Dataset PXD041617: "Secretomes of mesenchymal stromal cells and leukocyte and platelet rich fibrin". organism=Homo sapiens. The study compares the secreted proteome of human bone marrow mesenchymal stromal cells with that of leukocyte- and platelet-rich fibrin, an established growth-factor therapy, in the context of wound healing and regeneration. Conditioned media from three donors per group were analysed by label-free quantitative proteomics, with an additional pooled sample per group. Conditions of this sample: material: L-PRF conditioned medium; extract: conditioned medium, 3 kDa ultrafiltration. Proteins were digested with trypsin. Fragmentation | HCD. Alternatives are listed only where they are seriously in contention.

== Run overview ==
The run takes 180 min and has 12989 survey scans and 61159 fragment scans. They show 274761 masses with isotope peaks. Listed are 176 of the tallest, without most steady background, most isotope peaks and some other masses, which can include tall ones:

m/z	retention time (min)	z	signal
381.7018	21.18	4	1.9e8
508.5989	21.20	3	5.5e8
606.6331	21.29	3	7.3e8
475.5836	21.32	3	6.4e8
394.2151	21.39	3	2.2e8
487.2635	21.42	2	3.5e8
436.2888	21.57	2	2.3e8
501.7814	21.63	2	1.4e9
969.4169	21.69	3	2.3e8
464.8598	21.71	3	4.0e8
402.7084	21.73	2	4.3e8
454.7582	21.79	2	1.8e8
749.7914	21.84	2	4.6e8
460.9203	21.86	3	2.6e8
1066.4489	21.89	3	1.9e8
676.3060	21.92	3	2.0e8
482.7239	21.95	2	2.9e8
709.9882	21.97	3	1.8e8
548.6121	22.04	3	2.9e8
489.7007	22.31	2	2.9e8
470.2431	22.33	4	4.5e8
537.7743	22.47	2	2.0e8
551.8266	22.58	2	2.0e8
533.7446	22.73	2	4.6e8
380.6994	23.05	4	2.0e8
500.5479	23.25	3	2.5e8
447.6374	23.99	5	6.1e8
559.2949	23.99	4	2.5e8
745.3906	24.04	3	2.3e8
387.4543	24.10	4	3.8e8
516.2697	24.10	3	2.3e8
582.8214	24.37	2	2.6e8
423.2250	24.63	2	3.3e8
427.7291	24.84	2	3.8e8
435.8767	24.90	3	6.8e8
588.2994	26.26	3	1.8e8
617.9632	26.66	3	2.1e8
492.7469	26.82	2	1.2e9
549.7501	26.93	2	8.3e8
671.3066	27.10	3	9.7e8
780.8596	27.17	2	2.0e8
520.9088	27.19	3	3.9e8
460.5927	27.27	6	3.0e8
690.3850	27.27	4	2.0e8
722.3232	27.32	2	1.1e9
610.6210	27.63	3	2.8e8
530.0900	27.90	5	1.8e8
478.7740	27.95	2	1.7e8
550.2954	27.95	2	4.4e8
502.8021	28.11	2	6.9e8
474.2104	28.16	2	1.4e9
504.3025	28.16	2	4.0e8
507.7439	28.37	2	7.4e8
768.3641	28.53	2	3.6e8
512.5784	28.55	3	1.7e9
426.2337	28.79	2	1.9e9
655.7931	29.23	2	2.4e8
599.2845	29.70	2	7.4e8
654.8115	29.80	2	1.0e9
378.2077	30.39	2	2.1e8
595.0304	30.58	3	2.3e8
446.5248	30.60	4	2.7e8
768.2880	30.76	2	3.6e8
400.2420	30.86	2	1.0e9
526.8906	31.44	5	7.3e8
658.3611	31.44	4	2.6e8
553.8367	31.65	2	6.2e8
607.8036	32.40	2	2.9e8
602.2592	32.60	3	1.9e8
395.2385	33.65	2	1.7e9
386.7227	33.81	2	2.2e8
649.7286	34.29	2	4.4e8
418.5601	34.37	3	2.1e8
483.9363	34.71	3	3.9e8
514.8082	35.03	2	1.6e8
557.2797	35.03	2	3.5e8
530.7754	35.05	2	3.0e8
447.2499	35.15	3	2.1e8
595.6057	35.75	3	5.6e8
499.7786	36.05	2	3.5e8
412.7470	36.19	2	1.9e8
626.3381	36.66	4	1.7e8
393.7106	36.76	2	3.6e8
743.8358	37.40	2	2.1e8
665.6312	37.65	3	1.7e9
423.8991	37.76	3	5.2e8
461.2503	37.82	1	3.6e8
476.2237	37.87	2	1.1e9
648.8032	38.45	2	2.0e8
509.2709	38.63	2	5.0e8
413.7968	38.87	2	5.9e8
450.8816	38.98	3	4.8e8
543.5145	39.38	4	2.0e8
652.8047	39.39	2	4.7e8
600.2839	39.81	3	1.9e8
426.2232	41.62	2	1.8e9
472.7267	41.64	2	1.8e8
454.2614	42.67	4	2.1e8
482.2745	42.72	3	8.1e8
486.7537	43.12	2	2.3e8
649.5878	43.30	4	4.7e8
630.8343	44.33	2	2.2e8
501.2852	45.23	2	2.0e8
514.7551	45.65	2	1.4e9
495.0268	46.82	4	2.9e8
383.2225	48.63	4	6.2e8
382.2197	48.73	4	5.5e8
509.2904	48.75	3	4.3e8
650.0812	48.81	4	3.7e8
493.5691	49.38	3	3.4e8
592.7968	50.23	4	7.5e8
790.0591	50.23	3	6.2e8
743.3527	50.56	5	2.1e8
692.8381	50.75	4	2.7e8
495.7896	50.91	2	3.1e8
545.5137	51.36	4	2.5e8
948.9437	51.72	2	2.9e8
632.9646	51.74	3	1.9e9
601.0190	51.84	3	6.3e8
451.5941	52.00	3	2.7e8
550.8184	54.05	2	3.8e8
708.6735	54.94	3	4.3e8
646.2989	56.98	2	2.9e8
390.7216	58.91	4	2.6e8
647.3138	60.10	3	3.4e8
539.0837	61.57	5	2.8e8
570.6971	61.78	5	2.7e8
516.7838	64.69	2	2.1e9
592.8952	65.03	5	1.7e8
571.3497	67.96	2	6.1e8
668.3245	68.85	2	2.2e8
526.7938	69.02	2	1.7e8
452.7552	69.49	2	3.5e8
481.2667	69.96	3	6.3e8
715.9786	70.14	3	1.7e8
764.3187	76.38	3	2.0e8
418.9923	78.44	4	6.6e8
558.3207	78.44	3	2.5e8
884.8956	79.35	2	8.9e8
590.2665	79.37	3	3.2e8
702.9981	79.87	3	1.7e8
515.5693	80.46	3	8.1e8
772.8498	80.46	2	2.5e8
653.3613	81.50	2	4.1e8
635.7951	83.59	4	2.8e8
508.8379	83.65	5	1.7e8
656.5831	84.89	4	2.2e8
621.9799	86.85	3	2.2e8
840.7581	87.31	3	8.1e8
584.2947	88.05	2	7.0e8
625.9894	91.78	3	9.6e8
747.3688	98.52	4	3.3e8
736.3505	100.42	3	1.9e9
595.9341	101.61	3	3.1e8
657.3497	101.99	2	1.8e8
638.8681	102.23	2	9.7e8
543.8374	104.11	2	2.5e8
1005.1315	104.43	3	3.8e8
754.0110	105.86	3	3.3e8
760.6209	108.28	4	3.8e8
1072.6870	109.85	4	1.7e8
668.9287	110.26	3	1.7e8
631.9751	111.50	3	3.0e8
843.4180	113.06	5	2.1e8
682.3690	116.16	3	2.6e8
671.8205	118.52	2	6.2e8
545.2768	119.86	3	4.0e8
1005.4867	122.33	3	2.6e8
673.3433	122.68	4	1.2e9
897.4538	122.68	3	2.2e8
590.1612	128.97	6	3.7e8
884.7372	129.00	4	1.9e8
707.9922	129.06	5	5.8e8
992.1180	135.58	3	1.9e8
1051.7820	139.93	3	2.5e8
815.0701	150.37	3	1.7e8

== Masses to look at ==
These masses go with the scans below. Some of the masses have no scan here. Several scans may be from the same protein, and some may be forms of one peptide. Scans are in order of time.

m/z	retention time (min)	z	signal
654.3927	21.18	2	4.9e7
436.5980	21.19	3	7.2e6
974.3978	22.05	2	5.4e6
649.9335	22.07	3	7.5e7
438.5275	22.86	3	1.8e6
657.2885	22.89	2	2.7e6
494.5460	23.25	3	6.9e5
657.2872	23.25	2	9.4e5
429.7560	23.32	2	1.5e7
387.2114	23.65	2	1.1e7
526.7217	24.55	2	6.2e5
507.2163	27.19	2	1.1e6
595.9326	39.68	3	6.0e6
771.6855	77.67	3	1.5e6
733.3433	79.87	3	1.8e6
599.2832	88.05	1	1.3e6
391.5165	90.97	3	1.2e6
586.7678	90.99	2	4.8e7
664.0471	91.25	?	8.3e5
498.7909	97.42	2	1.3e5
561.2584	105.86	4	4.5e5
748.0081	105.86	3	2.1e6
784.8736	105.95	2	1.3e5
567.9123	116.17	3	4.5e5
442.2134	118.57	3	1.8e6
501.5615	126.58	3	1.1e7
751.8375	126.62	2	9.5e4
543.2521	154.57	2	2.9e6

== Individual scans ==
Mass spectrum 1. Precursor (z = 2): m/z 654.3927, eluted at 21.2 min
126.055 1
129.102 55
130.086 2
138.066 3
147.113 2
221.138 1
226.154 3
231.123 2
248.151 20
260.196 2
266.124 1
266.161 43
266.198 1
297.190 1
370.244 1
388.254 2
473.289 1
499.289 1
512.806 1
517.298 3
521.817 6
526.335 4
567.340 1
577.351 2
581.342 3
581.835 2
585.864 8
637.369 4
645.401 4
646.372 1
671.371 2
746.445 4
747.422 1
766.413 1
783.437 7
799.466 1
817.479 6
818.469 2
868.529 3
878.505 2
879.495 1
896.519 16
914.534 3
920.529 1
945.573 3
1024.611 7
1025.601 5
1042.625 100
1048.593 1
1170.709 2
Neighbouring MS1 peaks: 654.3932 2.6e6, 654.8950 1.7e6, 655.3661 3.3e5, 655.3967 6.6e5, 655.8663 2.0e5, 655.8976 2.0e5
Matched peaks:
147.113 y1 +K
260.196 y2 +L
388.254 y3 +Q
517.298 y4 +E
645.401 y5 +K
746.445 y6 +T
817.479 y7 +A
945.573 y8 +K
473.289 y8^2+
1042.625 y9 +P
521.817 y9^2+
1170.709 y10 +K
585.864 y10^2+
266.161 b2 +HK
920.529 b8
1048.593 b9 +Q
581.342 b10^2+ +L
129.102 y1-18
130.086 y1-17
370.244 y3-18
499.289 y4-18
799.466 y7-18
1024.611 y9-18
1025.601 y9-17
512.806 y9-18^2+
577.351 y10-17^2+
248.151 b2-18
646.372 b6-17
226.154 internal KP
297.190 internal PKA
526.335 internal PKATK
Peptide call: HKPKATKEQLK
Conf.: 99%
Source protein: Albumin (ALB, P02768)

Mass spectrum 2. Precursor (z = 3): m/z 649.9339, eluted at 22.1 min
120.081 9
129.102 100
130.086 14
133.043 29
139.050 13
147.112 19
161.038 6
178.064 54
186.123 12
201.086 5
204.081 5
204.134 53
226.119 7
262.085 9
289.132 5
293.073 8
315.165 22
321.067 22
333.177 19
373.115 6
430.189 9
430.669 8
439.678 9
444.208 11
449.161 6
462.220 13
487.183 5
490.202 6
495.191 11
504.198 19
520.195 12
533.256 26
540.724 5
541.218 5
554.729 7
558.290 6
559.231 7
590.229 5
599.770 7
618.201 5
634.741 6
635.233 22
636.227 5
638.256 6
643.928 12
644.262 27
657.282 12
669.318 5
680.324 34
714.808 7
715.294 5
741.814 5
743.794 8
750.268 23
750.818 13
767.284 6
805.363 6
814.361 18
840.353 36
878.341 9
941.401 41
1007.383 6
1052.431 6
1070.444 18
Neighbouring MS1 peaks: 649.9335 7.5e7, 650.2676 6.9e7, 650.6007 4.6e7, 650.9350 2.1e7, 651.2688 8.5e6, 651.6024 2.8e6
Matched peaks:
147.112 y1 +K
204.134 y2 +G
333.177 y3 +E
462.220 y4 +E
533.256 y5 +A
680.324 y6 +F
840.353 y7 +C(cam)
941.401 y8 +T
1070.444 y9 +E
599.770 y10^2+ +K
657.282 y11^2+ +D
714.808 y12^2+ +D
814.361 y14^2+ +KA
321.067 b2 +C(cam)C(cam)
449.161 b3 +K
520.195 b4 +A
635.233 b5 +D
750.268 b6 +D
878.341 b7 +K
439.678 b7^2+
1007.383 b8 +E
504.198 b8^2+
554.729 b9^2+ +T
634.741 b10^2+ +C(cam)
743.794 b12^2+ +FA
129.102 y1-18
130.086 y1-17
186.123 y2-18
315.165 y3-18
444.208 y4-18
1052.431 y9-18
741.814 y13-17^2+
805.363 y14-18^2+
618.201 b5-17
430.669 b7-18^2+
495.191 b8-18^2+
133.043 a1
293.073 a2
643.928 precursor-18^3+
644.262 precursor-17^3+
201.086 internal AE
262.085 internal TC(cam)
289.132 internal C(cam)K
430.189 internal KADD
120.081 immonium F
Peptide call: C(cam)C(cam)KADDKETC(cam)FAEEGK
Conf.: 99%
Source protein: Albumin (ALB, P02768)

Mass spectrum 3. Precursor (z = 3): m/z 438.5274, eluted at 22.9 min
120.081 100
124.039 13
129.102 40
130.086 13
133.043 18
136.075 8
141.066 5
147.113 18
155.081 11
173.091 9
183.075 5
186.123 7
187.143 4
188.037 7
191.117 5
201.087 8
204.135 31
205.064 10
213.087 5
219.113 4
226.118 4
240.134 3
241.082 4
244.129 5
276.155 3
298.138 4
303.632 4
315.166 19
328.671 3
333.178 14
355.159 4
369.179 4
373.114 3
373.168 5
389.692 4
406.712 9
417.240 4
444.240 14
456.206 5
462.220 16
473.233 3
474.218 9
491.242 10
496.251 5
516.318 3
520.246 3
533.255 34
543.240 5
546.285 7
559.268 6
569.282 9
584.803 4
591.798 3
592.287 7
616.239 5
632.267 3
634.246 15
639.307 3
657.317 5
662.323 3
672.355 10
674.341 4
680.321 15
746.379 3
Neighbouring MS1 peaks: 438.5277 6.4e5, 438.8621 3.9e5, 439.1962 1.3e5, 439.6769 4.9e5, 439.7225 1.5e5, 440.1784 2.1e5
Relative to scan 2, this peptide measures about 634.22 Da lighter. Shared peaks include that scan's y1, y2, y3, y4, y5 and y6. Shifted by that mass: scan 2's b7 to 244.129 (b2 here), b8 to 373.168 (b3 here).
Matched peaks:
147.113 y1 +K
204.135 y2 +G
333.178 y3 +E
462.220 y4 +E
533.255 y5 +A
680.321 y6 +F
244.129 b2 +DK
373.168 b3 +E
474.218 b4 +T
634.246 b5 +C(cam)
129.102 y1-18
130.086 y1-17
186.123 y2-18
315.166 y3-18
662.323 y6-18
226.118 b2-18
355.159 b3-18
456.206 b4-18
616.239 b5-18
173.091 internal AE-28
183.075 internal AE-18
191.117 internal FA-28
201.087 internal AE
219.113 internal FA
120.081 immonium F
133.043 immonium C(cam)
Peptide call: DKETC(cam)FAEEGK
Conf.: 99%
Source protein: Albumin (ALB, P02768)

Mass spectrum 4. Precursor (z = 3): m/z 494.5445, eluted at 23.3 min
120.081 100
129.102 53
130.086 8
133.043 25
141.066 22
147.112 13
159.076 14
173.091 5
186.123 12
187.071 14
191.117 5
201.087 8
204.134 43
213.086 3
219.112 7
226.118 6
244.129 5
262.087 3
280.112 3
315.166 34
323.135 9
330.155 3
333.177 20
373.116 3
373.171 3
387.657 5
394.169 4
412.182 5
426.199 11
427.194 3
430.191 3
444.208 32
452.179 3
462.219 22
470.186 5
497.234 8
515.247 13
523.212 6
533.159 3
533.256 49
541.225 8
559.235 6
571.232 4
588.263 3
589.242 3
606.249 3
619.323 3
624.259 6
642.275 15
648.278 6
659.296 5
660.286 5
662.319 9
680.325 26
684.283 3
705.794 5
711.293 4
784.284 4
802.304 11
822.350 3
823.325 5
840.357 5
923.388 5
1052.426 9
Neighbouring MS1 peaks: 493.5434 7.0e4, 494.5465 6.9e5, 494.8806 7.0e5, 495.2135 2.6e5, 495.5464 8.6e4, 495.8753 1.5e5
Compared with scan 3, the neutral mass is about 168.05 Da heavier. Shared peaks include scan 3's y1, y2, y3, y4, y5 and y6. Shifted by that mass: scan 3's b4 to 642.275 (b6 here), b5 to 802.304 (b7 here).
Matched peaks:
147.112 y1 +K
204.134 y2 +G
333.177 y3 +E
462.219 y4 +E
533.256 y5 +A
680.325 y6 +F
840.357 y7 +C(cam)
923.388 y8 +T(-h2o)
1052.426 y9 +E
648.278 y11^2+ +DK
705.794 y12^2+ +D
187.071 b2 +AD
430.191 b4 +DK
559.235 b5 +E
642.275 b6 +T(-h2o)
802.304 b7 +C(cam)
129.102 y1-18
130.086 y1-17
186.123 y2-18
315.166 y3-18
444.208 y4-18
515.247 y5-18
662.319 y6-18
822.350 y7-18
823.325 y7-17
412.182 b4-18
541.225 b5-18
624.259 b6-18
784.284 b7-18
159.076 a2
173.091 internal AE-28
191.117 internal FA-28
201.087 internal AE
213.086 internal ET(-h2o)
219.112 internal FA
244.129 internal DK
373.116 internal ET(-h2o)C(cam)
373.171 internal DKE
120.081 immonium F
133.043 immonium C(cam)
Peptide call: ADDKET(-h2o)C(cam)FAEEGK
Conf.: 80%
Source protein: Albumin (ALB, P02768), if the peptide is right

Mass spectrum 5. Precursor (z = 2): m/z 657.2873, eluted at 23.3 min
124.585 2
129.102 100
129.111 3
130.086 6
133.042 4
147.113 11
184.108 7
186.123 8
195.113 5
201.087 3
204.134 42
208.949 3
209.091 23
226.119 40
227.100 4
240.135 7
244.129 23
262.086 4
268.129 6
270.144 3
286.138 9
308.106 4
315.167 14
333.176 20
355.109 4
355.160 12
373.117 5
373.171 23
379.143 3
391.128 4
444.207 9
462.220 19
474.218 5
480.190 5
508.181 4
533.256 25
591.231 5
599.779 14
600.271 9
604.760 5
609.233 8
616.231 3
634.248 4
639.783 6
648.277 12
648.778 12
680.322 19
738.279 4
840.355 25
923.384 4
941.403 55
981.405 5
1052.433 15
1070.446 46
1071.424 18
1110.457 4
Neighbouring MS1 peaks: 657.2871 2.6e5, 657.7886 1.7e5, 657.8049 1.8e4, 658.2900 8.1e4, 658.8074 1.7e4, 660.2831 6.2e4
Same neutral mass as scan 3, at another charge and at about the same time. Shared peaks include that scan's b4, b5, y1, y2, y3, y4, y5 and y6.
Matched peaks:
147.113 y1 +K
204.134 y2 +G
333.176 y3 +E
462.220 y4 +E
533.256 y5 +A
680.322 y6 +F
840.355 y7 +C(cam)
941.403 y8 +T
1070.446 y9 +E
599.779 y10^2+ +K
244.129 b2 +DK
373.171 b3 +E
474.218 b4 +T
634.248 b5 +C(cam)
981.405 b8 +FAE
129.102 y1-18
130.086 y1-17
186.123 y2-18
315.167 y3-18
444.207 y4-18
923.384 y8-18
1052.433 y9-18
226.119 b2-18
227.100 b2-17
355.160 b3-18
648.277 precursor-18^2+
648.778 precursor-17^2+
201.087 internal AE
262.086 internal TC(cam)
308.106 internal C(cam)F
373.117 internal ETC(cam)-18
379.143 internal C(cam)FA
391.128 internal ETC(cam)
480.190 internal TC(cam)FA
133.042 immonium C(cam)
Peptide call: DKETC(cam)FAEEGK
Conf.: 99%
Source protein: Albumin (ALB, P02768)

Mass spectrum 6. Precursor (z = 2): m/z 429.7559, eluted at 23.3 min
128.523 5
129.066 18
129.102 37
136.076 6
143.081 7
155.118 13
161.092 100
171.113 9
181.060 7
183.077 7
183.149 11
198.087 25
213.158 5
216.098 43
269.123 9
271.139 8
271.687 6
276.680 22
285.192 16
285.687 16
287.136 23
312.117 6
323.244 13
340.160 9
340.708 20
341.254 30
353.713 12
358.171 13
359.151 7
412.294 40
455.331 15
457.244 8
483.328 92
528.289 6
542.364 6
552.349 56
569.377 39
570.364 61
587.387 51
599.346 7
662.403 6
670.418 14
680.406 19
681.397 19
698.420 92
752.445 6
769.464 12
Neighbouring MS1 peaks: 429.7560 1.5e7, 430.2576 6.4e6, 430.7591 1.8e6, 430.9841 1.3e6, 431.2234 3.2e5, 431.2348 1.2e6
Matched peaks:
161.092 y2 +AA
341.254 b3 +KLV
412.294 b4 +A
483.328 b5 +A
570.364 b6 +S
285.687 b6^2+
698.420 b7 +Q
769.464 b8 +A
143.081 y2-18
271.139 y3-18
358.171 y4-18
359.151 y4-17
323.244 b3-18
552.349 b6-18
276.680 b6-18^2+
680.406 b7-18
681.397 b7-17
340.708 b7-18^2+
542.364 a6
171.113 internal VA
198.087 internal SQ-18
216.098 internal SQ
269.123 internal ASQ-18
287.136 internal ASQ
Peptide call: KLVAASQAA
Conf.: 99%
Source protein: Albumin (ALB, P02768)

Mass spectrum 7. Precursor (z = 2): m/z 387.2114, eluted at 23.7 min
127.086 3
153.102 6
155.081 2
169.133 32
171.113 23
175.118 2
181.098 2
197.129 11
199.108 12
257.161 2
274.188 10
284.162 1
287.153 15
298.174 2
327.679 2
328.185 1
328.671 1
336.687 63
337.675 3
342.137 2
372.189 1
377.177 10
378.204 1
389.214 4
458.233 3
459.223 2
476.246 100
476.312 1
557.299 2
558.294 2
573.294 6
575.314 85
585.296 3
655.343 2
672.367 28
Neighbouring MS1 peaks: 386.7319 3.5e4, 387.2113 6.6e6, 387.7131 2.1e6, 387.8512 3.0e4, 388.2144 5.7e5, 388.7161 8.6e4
Matched peaks:
274.188 y2 +RV
389.214 y3 +D
476.246 y4 +S
575.314 y5 +V
672.367 y6 +P
336.687 y6^2+
199.108 b2 +TP
298.174 b3 +V
328.671 b6^2+ +SDR
257.161 y2-17
372.189 y3-17
458.233 y4-18
459.223 y4-17
557.299 y5-18
655.343 y6-17
327.679 y6-18^2+
181.098 b2-18
171.113 a2
378.204 precursor-18^2+
169.133 internal PV-28
197.129 internal PV
284.162 internal PVS
Peptide call: TPVSDRV
Conf.: 99%
Source protein: Albumin (ALB, P02768)

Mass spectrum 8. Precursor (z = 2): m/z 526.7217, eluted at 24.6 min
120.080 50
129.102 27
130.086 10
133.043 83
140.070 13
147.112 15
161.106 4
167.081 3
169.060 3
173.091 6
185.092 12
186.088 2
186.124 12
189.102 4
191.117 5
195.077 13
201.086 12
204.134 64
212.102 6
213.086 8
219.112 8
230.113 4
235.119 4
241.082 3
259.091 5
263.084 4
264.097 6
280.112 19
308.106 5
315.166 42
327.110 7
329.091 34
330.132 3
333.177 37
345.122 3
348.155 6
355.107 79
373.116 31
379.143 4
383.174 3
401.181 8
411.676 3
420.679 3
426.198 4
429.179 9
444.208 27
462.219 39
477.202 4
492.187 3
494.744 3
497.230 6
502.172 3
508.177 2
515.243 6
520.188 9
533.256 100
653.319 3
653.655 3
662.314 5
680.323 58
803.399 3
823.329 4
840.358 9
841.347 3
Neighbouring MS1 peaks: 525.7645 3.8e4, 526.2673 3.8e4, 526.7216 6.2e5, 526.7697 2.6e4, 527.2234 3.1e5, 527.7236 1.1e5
Relative to scan 5, this peptide measures about 261.13 Da lighter. Shared peaks include scan 5's y1, y2, y3, y4, y5, y6 and y7. Shifted by that mass: that scan's b4 to 213.086 (b2 here), b5 to 373.116 (b3 here).
Matched peaks:
147.112 y1 +K
204.134 y2 +G
333.177 y3 +E
462.219 y4 +E
533.256 y5 +A
680.323 y6 +F
840.358 y7 +C(cam)
420.679 y7^2+
213.086 b2 +(pyro)-ET
373.116 b3 +C(cam)
520.188 b4 +F
129.102 y1-18
130.086 y1-17
186.124 y2-18
315.166 y3-18
444.208 y4-18
515.243 y5-18
662.314 y6-18
823.329 y7-17
411.676 y7-18^2+
195.077 b2-18
355.107 b3-18
502.172 b4-18
185.092 a2
345.122 a3
492.187 a4
173.091 internal AE-28
191.117 internal FA-28
201.086 internal AE
219.112 internal FA
241.082 internal EE-18
259.091 internal EE
280.112 internal C(cam)F-28
308.106 internal C(cam)F
330.132 internal AEE
348.155 internal FAE
379.143 internal C(cam)FA
120.080 immonium F
133.043 immonium C(cam)
Peptide call: (pyro)-ETC(cam)FAEEGK
Conf.: 75%
Source protein: Albumin (ALB, P02768), if the peptide is right

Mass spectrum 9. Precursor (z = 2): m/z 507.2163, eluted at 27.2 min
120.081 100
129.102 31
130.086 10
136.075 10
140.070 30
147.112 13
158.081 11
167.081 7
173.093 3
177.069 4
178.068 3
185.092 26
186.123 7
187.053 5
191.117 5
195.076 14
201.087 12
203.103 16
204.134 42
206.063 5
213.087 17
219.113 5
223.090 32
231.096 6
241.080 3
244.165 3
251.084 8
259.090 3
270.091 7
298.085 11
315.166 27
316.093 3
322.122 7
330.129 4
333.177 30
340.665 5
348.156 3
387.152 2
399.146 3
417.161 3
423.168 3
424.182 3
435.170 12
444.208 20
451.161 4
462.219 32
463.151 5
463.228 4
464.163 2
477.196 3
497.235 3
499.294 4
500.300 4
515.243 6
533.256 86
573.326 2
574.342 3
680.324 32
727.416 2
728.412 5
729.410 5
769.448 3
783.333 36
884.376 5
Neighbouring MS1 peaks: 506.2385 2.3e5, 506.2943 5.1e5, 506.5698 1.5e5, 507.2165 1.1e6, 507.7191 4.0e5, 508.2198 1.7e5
Against scan 5, this peptide measures about 300.14 Da lighter. Recurring here: scan 5's y1, y2, y3, y4, y5 and y6.
Matched peaks:
147.112 y1 +K
204.134 y2 +G
333.177 y3 +E
462.219 y4 +E
533.256 y5 +A
680.324 y6 +F
340.665 y6^2+
783.333 y7 +C
884.376 y8 +T
231.096 b2 +ET
129.102 y1-18
130.086 y1-17
186.123 y2-18
315.166 y3-18
444.208 y4-18
515.243 y5-18
213.087 b2-18
316.093 b3-18
203.103 a2
173.093 internal AE-28
191.117 internal FA-28
201.087 internal AE
219.113 internal FA
223.090 internal CF-28
241.080 internal EE-18
251.084 internal CF
259.090 internal EE
322.122 internal CFA
330.129 internal AEE
348.156 internal FAE
387.152 internal AEEG
423.168 internal TCFA
451.161 internal CFAE
477.196 internal FAEE
120.081 immonium F
Peptide call: ETCFAEEGK
Conf.: 99%
Source protein: Albumin (ALB, P02768)

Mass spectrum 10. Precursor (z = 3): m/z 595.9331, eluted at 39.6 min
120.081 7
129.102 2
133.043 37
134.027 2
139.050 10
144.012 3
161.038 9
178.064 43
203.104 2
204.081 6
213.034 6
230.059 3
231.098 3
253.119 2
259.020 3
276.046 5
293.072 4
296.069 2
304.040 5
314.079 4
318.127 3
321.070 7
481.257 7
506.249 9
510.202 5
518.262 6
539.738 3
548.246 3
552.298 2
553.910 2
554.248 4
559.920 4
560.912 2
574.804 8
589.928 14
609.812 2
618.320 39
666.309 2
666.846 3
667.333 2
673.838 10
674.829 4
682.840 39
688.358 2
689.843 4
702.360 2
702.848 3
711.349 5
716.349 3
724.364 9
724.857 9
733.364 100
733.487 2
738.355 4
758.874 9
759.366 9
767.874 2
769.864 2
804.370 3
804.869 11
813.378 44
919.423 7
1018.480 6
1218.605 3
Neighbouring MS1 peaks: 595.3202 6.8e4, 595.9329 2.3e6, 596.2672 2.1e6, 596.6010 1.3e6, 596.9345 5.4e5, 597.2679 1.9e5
Matched peaks:
253.119 y2 +FS
510.202 y4 +PC(cam)
666.309 y5 +R
518.262 y8^2+ +VNR
574.804 y9^2+ +L
618.320 y10^2+ +S
682.840 y11^2+ +E
733.364 y12^2+ +T
813.378 y13^2+ +C(cam)
321.070 b2 +C(cam)C(cam)
919.423 y7-17
1018.480 y8-17
1218.605 y10-17
609.812 y10-17^2+
673.838 y11-18^2+
724.364 y12-18^2+
724.857 y12-17^2+
804.370 y13-18^2+
804.869 y13-17^2+
133.043 a1
293.072 a2
589.928 precursor-18^3+
203.104 internal TE-28
231.098 internal TE
318.127 internal TES
120.081 immonium F
Peptide call: C(cam)C(cam)TESLVNRRPC(cam)FS
Conf.: 99%
Source protein: Albumin (ALB, P02768)

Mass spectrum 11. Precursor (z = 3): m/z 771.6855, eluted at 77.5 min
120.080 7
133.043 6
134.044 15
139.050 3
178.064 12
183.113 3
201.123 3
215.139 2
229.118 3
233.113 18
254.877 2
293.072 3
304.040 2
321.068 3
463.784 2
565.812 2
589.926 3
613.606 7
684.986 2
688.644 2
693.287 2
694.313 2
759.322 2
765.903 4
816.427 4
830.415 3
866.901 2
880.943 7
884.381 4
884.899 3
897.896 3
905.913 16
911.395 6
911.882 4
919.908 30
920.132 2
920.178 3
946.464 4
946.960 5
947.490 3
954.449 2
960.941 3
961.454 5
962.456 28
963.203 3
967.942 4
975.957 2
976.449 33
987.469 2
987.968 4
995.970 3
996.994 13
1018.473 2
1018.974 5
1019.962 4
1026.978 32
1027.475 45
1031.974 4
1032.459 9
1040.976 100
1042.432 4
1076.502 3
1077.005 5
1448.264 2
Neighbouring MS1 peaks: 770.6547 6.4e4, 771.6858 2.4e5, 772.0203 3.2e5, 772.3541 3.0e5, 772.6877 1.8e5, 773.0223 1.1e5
Against scan 10, this peptide measures about 527.26 Da heavier. The peaks in common include that scan's b2. Moved by the same mass, divided by the ion's charge: that scan's y11^2+ to 946.464 (y16^2+ here), y12^2+ to 996.994 (y17^2+ here), y13^2+ to 1077.005 (y18^2+ here).
Matched peaks:
134.044 y1 +D
233.113 y2 +V
946.464 y16^2+
996.994 y17^2+ +T
1077.005 y18^2+ +C(cam)
321.068 b2 +C(cam)C(cam)
884.381 b14^2+
919.908 b15^2+ +A
976.449 b16^2+ +L
1040.976 b17^2+ +E
911.395 b15-17^2+
967.942 b16-17^2+
1031.974 b17-18^2+
1032.459 b17-17^2+
133.043 a1
293.072 a2
183.113 internal SL-18
201.123 internal SL
229.118 internal EV
120.080 immonium F
946.960 y16^2+ isotope
Peptide call: C(cam)C(cam)TESLVNRRPC(cam)FSALEVD
Conf.: 90%
Source protein: Albumin (ALB, P02768)

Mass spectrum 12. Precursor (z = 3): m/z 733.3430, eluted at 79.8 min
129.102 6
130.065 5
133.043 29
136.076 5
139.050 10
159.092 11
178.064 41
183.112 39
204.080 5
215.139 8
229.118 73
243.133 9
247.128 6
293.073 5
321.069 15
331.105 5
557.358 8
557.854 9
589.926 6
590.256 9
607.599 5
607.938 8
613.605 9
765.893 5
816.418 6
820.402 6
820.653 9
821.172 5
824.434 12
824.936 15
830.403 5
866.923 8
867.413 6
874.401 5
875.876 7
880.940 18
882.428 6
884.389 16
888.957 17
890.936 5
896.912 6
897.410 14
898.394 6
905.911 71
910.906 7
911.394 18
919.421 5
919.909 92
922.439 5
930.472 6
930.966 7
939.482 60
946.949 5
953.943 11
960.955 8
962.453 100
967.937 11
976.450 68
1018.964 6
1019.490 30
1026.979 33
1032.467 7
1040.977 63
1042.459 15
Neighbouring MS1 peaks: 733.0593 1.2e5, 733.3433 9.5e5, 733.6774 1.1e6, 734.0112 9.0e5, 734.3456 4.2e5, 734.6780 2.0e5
Against scan 11, the neutral mass is about 115.03 Da lighter. Shared peaks include scan 11's b2, b14^2+, b15^2+, b16^2+ and b17^2+. Shifted by that mass, divided by the ion's charge: that scan's y16^2+ to 888.957 (y15^2+ here), y17^2+ to 939.482 (y16^2+ here), y18^2+ to 1019.490 (y17^2+ here).
Matched peaks:
247.128 y2 +EV
922.439 y8
824.434 y14^2+
888.957 y15^2+ +E
939.482 y16^2+ +T
1019.490 y17^2+ +C(cam)
321.069 b2 +C(cam)C(cam)
884.389 b14^2+
919.909 b15^2+ +A
976.450 b16^2+ +L
1040.977 b17^2+ +E
229.118 y2-18
930.472 y16-18^2+
930.966 y16-17^2+
875.876 b14-17^2+
910.906 b15-18^2+
911.394 b15-17^2+
967.937 b16-17^2+
1032.467 b17-17^2+
133.043 a1
293.073 a2
215.139 internal LE-28
243.133 internal LE
824.936 y14^2+ isotope
Peptide call: C(cam)C(cam)TESLVNRRPC(cam)FSALEV
Conf.: 99%
Source protein: Albumin (ALB, P02768)

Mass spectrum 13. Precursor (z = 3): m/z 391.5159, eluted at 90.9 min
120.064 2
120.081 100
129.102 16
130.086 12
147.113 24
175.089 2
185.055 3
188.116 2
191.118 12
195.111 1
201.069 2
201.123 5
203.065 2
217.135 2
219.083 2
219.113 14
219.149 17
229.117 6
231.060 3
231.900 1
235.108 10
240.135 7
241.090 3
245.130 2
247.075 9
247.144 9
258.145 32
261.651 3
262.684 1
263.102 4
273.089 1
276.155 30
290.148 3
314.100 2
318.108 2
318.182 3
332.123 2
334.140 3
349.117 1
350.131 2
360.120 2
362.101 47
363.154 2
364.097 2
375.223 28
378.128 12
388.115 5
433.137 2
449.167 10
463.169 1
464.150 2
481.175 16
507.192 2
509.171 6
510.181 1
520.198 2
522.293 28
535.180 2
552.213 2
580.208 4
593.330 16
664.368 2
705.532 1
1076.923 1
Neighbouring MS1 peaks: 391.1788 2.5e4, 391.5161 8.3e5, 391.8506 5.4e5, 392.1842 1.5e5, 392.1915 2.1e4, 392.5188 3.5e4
Matched peaks:
147.113 y1 +K
276.155 y2 +E
375.223 y3 +V
188.116 y3^2+
522.293 y4 +F
261.651 y4^2+
593.330 y5 +A
664.368 y6 +A
247.075 b2 +MD
362.101 b3 +D
509.171 b4 +F
580.208 b5 +A
129.102 y1-18
130.086 y1-17
258.145 y2-18
219.083 a2
481.175 a4
552.213 a5
191.118 internal FA-28
201.123 internal VE-28
203.065 internal DD-28
219.113 internal FA
219.149 internal FV-28
229.117 internal VE
231.060 internal DD
235.108 internal DF-28
247.144 internal FV
263.102 internal DF
290.148 internal FAA
318.182 internal AFV
334.140 internal DFA
378.128 internal DDF
449.167 internal DDFA
120.081 immonium F
Peptide call: MDDFAAFVEK
Conf.: 99%
Source protein: Albumin (ALB, P02768)

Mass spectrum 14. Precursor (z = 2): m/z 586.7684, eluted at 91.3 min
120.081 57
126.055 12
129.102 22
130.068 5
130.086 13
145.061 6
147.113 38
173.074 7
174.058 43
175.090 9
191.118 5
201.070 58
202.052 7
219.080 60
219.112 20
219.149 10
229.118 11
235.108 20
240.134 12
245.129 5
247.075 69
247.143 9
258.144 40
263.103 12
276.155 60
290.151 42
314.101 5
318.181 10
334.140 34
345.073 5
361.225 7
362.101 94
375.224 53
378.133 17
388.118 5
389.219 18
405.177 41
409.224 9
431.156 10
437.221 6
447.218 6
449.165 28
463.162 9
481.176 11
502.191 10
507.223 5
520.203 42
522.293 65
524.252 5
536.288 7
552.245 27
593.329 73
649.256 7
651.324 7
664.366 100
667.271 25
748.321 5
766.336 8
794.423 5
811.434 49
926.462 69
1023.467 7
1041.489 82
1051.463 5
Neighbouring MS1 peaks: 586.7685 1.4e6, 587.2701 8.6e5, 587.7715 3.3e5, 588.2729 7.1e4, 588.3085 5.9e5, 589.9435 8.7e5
Same neutral mass as scan 13, in a different charge state and at about the same time. The peaks in common include that scan's b2, b3, y1, y2, y3, y4, y5 and y6.
Matched peaks:
147.113 y1 +K
276.155 y2 +E
375.224 y3 +V
522.293 y4 +F
593.329 y5 +A
664.366 y6 +A
811.434 y7 +F
926.462 y8 +D
1041.489 y9 +D
247.075 b2 +MD
362.101 b3 +D
129.102 y1-18
130.086 y1-17
258.144 y2-18
219.080 a2
191.118 internal FA-28
219.112 internal FA
219.149 internal FV-28
229.118 internal VE
235.108 internal DF-28
247.143 internal FV
263.103 internal DF
290.151 internal FAA
318.181 internal AFV
334.140 internal DFA
389.219 internal AAFV
405.177 internal DFAA
437.221 internal FAAF
449.165 internal DDFA
120.081 immonium F
Peptide call: MDDFAAFVEK
Conf.: 99%
Source protein: Albumin (ALB, P02768)

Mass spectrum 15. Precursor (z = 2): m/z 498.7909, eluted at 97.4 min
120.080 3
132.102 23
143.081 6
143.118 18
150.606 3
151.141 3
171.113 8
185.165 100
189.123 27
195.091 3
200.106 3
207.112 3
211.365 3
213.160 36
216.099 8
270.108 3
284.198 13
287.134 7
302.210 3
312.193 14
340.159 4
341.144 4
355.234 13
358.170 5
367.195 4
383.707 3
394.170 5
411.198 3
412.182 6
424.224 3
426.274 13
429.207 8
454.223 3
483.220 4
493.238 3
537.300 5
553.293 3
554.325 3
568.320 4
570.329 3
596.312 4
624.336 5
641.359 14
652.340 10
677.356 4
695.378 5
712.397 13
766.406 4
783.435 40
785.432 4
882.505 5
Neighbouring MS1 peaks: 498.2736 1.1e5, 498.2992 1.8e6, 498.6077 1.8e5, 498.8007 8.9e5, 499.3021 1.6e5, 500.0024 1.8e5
Matched peaks: no ion series assigned
Peptide call: unassigned

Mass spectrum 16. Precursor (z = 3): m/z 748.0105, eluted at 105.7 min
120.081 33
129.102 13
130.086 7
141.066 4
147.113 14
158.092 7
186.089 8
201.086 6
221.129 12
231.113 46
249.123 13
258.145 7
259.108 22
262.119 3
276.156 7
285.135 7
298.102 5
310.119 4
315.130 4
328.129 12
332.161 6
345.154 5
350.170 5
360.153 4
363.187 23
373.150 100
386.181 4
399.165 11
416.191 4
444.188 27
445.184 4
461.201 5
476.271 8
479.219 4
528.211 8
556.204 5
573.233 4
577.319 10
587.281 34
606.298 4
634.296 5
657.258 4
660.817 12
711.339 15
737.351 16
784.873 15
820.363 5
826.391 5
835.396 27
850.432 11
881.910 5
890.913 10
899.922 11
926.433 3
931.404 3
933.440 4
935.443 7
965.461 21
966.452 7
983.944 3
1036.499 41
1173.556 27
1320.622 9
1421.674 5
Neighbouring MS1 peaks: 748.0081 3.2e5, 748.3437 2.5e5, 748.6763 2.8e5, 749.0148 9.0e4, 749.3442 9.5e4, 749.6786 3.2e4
Matched peaks:
147.113 y1 +K
276.156 y2 +E
363.187 y3 +S
476.271 y4 +L
577.319 y5 +T
737.351 y6 +C(cam)
850.432 y7 +I
965.461 y8 +D
1036.499 y9 +A
1173.556 y10 +H
587.281 y10^2+
1320.622 y11 +F
660.817 y11^2+
1421.674 y12 +T
711.339 y12^2+
784.873 y13^2+ +F
835.396 y14^2+ +T
899.922 y15^2+ +E
935.443 y16^2+ +A
259.108 b2 +(pyro)-EF
373.150 b3 +N
444.188 b4 +A
573.233 b5 +E
983.944 b17^2+
129.102 y1-18
130.086 y1-17
258.145 y2-18
826.391 y14-18^2+
890.913 y15-18^2+
926.433 y16-18^2+
556.204 b5-17
231.113 a2
345.154 a3
416.191 a4
158.092 internal NA-28
186.089 internal NA
201.086 internal AE
221.129 internal TF-28
249.123 internal TF
262.119 internal FN
285.135 internal FH
315.130 internal NAE
332.161 internal TFT-18
350.170 internal TFT
386.181 internal TFH
120.081 immonium F
Peptide call: (pyro)-EFNAETFTFHADIC(cam)TLSEK
Conf.: 70%
Source protein: Albumin (ALB, P02768), if the peptide is right

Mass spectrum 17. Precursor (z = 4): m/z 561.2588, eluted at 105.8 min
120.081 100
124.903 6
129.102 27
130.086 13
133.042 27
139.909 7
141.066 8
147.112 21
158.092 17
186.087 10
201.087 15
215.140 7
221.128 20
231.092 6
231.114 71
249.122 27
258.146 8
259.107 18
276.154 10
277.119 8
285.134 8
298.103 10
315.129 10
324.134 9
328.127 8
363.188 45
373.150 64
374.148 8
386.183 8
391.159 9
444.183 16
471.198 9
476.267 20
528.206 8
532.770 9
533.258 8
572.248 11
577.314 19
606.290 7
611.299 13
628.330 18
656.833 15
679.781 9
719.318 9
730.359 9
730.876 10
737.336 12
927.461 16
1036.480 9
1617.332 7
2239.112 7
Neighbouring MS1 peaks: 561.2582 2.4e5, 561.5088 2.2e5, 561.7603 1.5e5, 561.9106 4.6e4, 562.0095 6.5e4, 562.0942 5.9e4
Matched peaks: no ion series assigned
Peptide call: unassigned

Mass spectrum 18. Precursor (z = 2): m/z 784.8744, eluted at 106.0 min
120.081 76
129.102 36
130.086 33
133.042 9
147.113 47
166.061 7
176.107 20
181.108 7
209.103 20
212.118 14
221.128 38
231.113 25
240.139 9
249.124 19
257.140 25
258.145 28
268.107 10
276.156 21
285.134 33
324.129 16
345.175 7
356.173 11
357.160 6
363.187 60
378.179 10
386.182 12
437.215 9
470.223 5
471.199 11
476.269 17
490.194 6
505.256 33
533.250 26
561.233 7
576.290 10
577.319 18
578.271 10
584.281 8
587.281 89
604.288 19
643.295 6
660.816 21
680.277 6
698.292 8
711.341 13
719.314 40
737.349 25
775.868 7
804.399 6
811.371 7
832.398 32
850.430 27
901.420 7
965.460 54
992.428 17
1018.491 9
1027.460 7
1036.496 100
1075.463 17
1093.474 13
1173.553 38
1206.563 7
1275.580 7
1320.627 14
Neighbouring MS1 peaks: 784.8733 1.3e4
Matched peaks:
147.113 y1 +K
276.156 y2 +E
363.187 y3 +S
476.269 y4 +L
577.319 y5 +T
737.349 y6 +C(cam)
850.430 y7 +I
965.460 y8 +D
1036.496 y9 +A
1173.553 y10 +H
587.281 y10^2+
1320.627 y11 +F
660.816 y11^2+
711.341 y12^2+ +T
249.124 b2 +FT
533.250 b4 +FH
604.288 b5 +A
719.314 b6 +D
832.398 b7 +I
992.428 b8 +C(cam)
1093.474 b9 +T
1206.563 b10 +L
129.102 y1-18
130.086 y1-17
258.145 y2-18
345.175 y3-18
1018.491 y9-18
578.271 y10-18^2+
231.113 b2-18
378.179 b3-18
1075.463 b9-18
1275.580 b11-18
221.128 a2
505.256 a4
576.290 a5
804.399 a7
775.868 precursor-18^2+
181.108 internal HA-28
209.103 internal HA
257.140 internal FH-28
285.134 internal FH
324.129 internal HAD
356.173 internal FHA
386.182 internal TFH
437.215 internal HADI
471.199 internal FHAD
490.194 internal DIC(cam)T
120.081 immonium F
133.042 immonium C(cam)
Peptide call: FTFHADIC(cam)TLSEK
Conf.: 99%
Source protein: Albumin (ALB, P02768)

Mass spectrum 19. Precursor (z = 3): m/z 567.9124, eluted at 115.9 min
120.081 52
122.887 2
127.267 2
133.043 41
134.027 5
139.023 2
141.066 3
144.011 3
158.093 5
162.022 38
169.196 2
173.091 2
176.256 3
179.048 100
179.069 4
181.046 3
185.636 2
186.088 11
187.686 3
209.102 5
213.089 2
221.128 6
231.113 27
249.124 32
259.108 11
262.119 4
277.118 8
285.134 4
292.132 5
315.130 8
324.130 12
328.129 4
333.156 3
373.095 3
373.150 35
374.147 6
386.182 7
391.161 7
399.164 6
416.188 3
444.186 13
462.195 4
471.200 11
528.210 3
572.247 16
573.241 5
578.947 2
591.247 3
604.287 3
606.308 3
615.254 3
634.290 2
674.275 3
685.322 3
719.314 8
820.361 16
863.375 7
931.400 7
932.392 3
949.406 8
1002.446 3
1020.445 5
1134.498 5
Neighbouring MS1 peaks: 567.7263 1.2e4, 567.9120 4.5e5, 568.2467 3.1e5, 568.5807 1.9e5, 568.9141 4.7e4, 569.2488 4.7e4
Matched peaks:
179.048 y1 +C(cam)
292.132 y2 +I
615.254 y5 +HAD
863.375 y7 +TF
277.118 b2 +EF
391.161 b3 +N
462.195 b4 +A
591.247 b5 +E
259.108 b2-18
373.150 b3-18
444.186 b4-18
674.275 b6-18
249.124 a2
158.093 internal NA-28
186.088 internal NA
209.102 internal HA
262.119 internal FN
285.134 internal FH
315.130 internal NAE
324.130 internal HAD
333.156 internal FNA
386.182 internal TFH
471.200 internal FHAD
120.081 immonium F
133.043 immonium C(cam)
Peptide call: EFNAETFTFHADIC(cam)
Conf.: 99%
Source protein: Albumin (ALB, P02768)

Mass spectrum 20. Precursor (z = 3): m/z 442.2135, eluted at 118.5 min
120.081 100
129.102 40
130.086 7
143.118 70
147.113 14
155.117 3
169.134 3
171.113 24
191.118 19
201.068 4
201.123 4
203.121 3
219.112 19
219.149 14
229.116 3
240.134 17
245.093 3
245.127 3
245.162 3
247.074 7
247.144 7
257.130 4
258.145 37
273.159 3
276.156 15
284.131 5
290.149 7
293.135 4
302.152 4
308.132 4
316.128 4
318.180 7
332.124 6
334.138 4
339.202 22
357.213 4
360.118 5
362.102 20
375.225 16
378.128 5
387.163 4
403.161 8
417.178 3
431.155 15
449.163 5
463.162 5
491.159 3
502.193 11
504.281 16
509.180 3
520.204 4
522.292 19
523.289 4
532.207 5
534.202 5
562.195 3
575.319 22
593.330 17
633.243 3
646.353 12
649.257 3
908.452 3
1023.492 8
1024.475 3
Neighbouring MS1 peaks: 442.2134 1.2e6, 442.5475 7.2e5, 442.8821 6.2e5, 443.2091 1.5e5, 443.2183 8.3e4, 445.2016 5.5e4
Matched peaks: no ion series assigned
Peptide call: no reliable match

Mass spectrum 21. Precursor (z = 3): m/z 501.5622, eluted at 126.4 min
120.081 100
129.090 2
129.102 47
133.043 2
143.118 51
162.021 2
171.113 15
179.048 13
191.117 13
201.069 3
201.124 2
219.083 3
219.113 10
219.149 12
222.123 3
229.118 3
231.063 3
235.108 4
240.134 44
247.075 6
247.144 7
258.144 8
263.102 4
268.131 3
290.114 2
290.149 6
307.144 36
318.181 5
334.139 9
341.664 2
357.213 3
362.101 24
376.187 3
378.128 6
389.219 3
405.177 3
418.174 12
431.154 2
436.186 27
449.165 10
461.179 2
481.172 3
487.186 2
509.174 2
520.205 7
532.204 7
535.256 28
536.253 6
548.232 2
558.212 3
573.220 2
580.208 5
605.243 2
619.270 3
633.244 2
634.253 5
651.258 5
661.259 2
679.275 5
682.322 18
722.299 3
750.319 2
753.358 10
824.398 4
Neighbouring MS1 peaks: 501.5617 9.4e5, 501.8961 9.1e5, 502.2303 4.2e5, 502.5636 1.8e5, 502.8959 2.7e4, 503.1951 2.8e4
Matched peaks:
179.048 y1 +C(cam)
307.144 y2 +K
436.186 y3 +E
535.256 y4 +V
268.131 y4^2+
682.322 y5 +F
341.664 y5^2+
753.358 y6 +A
824.398 y7 +A
171.113 b2 +AV
532.204 b5 +MDD
679.275 b6 +F
750.319 b7 +A
290.114 y2-17
418.174 y3-18
661.259 b6-18
143.118 a2
191.117 internal FA-28
201.124 internal VE-28
219.113 internal FA
219.149 internal FV-28
229.118 internal VE
231.063 internal DD
235.108 internal DF-28
240.134 internal EK-18
247.075 internal MD
247.144 internal FV
258.144 internal EK
263.102 internal DF
290.149 internal FAA
318.181 internal AFV
334.139 internal DFA
357.213 internal VEK
362.101 internal MDD
376.187 internal FVE
378.128 internal DDF
389.219 internal AAFV
405.177 internal DFAA
449.165 internal DDFA
120.081 immonium F
133.043 immonium C(cam)
Peptide call: AVMDDFAAFVEKC(cam)
Conf.: 99%
Source protein: Albumin (ALB, P02768)

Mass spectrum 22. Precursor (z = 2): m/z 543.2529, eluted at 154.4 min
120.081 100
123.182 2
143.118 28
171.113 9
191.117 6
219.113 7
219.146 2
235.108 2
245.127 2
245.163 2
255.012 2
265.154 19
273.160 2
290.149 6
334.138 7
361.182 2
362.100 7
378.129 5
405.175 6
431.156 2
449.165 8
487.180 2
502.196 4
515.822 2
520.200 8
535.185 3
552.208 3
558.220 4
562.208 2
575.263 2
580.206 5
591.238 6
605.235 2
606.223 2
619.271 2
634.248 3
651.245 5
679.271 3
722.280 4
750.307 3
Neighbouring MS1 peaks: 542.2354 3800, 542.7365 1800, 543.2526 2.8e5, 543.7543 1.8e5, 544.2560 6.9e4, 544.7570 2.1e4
Against scan 21, the neutral mass is about 417.17 Da lighter. Shared peaks include scan 21's b2, b6 and b7. Shifted by that mass: that scan's y5 to 265.154 (y2 here).
Matched peaks:
265.154 y2 +FV
171.113 b2 +AV
679.271 b6
750.307 b7 +A
143.118 a2
191.117 internal FA-28
219.113 internal FA
290.149 internal FAA
334.138 internal DFA
362.100 internal MDD
378.129 internal DDF
405.175 internal DFAA
449.165 internal DDFA
120.081 immonium F
Peptide call: AVMDDFAAFV
Conf.: 50%
Source protein: Albumin (ALB, P02768), if the peptide is right

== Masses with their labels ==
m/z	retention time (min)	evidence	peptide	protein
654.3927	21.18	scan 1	HKPKATKEQLK	ALB
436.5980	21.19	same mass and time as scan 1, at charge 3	HKPKATKEQLK	ALB
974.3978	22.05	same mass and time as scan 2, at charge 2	C(cam)C(cam)KADDKETC(cam)FAEEGK	ALB
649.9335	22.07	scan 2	C(cam)C(cam)KADDKETC(cam)FAEEGK	ALB
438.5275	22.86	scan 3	DKETC(cam)FAEEGK	ALB
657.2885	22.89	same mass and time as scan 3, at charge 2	DKETC(cam)FAEEGK	ALB
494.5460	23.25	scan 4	ADDKET(-h2o)C(cam)FAEEGK (uncertain)	ALB, if the peptide is right
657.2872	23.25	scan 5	DKETC(cam)FAEEGK	ALB
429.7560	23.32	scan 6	KLVAASQAA	ALB
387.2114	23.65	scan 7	TPVSDRV	ALB
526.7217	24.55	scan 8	(pyro)-ETC(cam)FAEEGK (uncertain)	ALB, if the peptide is right
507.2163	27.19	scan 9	ETCFAEEGK	ALB
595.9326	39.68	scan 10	C(cam)C(cam)TESLVNRRPC(cam)FS	ALB
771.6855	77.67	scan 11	C(cam)C(cam)TESLVNRRPC(cam)FSALEVD	ALB
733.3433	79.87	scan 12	C(cam)C(cam)TESLVNRRPC(cam)FSALEV	ALB
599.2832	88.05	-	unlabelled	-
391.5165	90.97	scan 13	MDDFAAFVEK	ALB
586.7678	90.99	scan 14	MDDFAAFVEK	ALB
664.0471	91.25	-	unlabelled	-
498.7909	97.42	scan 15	unlabelled	-
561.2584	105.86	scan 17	unlabelled	-
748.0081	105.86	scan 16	(pyro)-EFNAETFTFHADIC(cam)TLSEK (uncertain)	ALB, if the peptide is right
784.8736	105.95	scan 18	FTFHADIC(cam)TLSEK	ALB
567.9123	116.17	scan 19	EFNAETFTFHADIC(cam)	ALB
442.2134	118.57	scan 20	unlabelled	-
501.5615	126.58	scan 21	AVMDDFAAFVEKC(cam)	ALB
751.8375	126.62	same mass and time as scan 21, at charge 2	AVMDDFAAFVEKC(cam)	ALB
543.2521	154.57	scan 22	AVMDDFAAFV (uncertain)	ALB, if the peptide is right

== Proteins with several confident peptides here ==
- Scans 1, 2, 3, 5, 6, 7, 9, 10, 11, 12, 13, 14, 18, 19 and 21: 13 peptides of Albumin (ALB, P02768). These scans cover residues 491-497, 500-518, 525-543 and 559-606 of its 609 residues. Scans 4, 8, 16 and 22 may belong here too.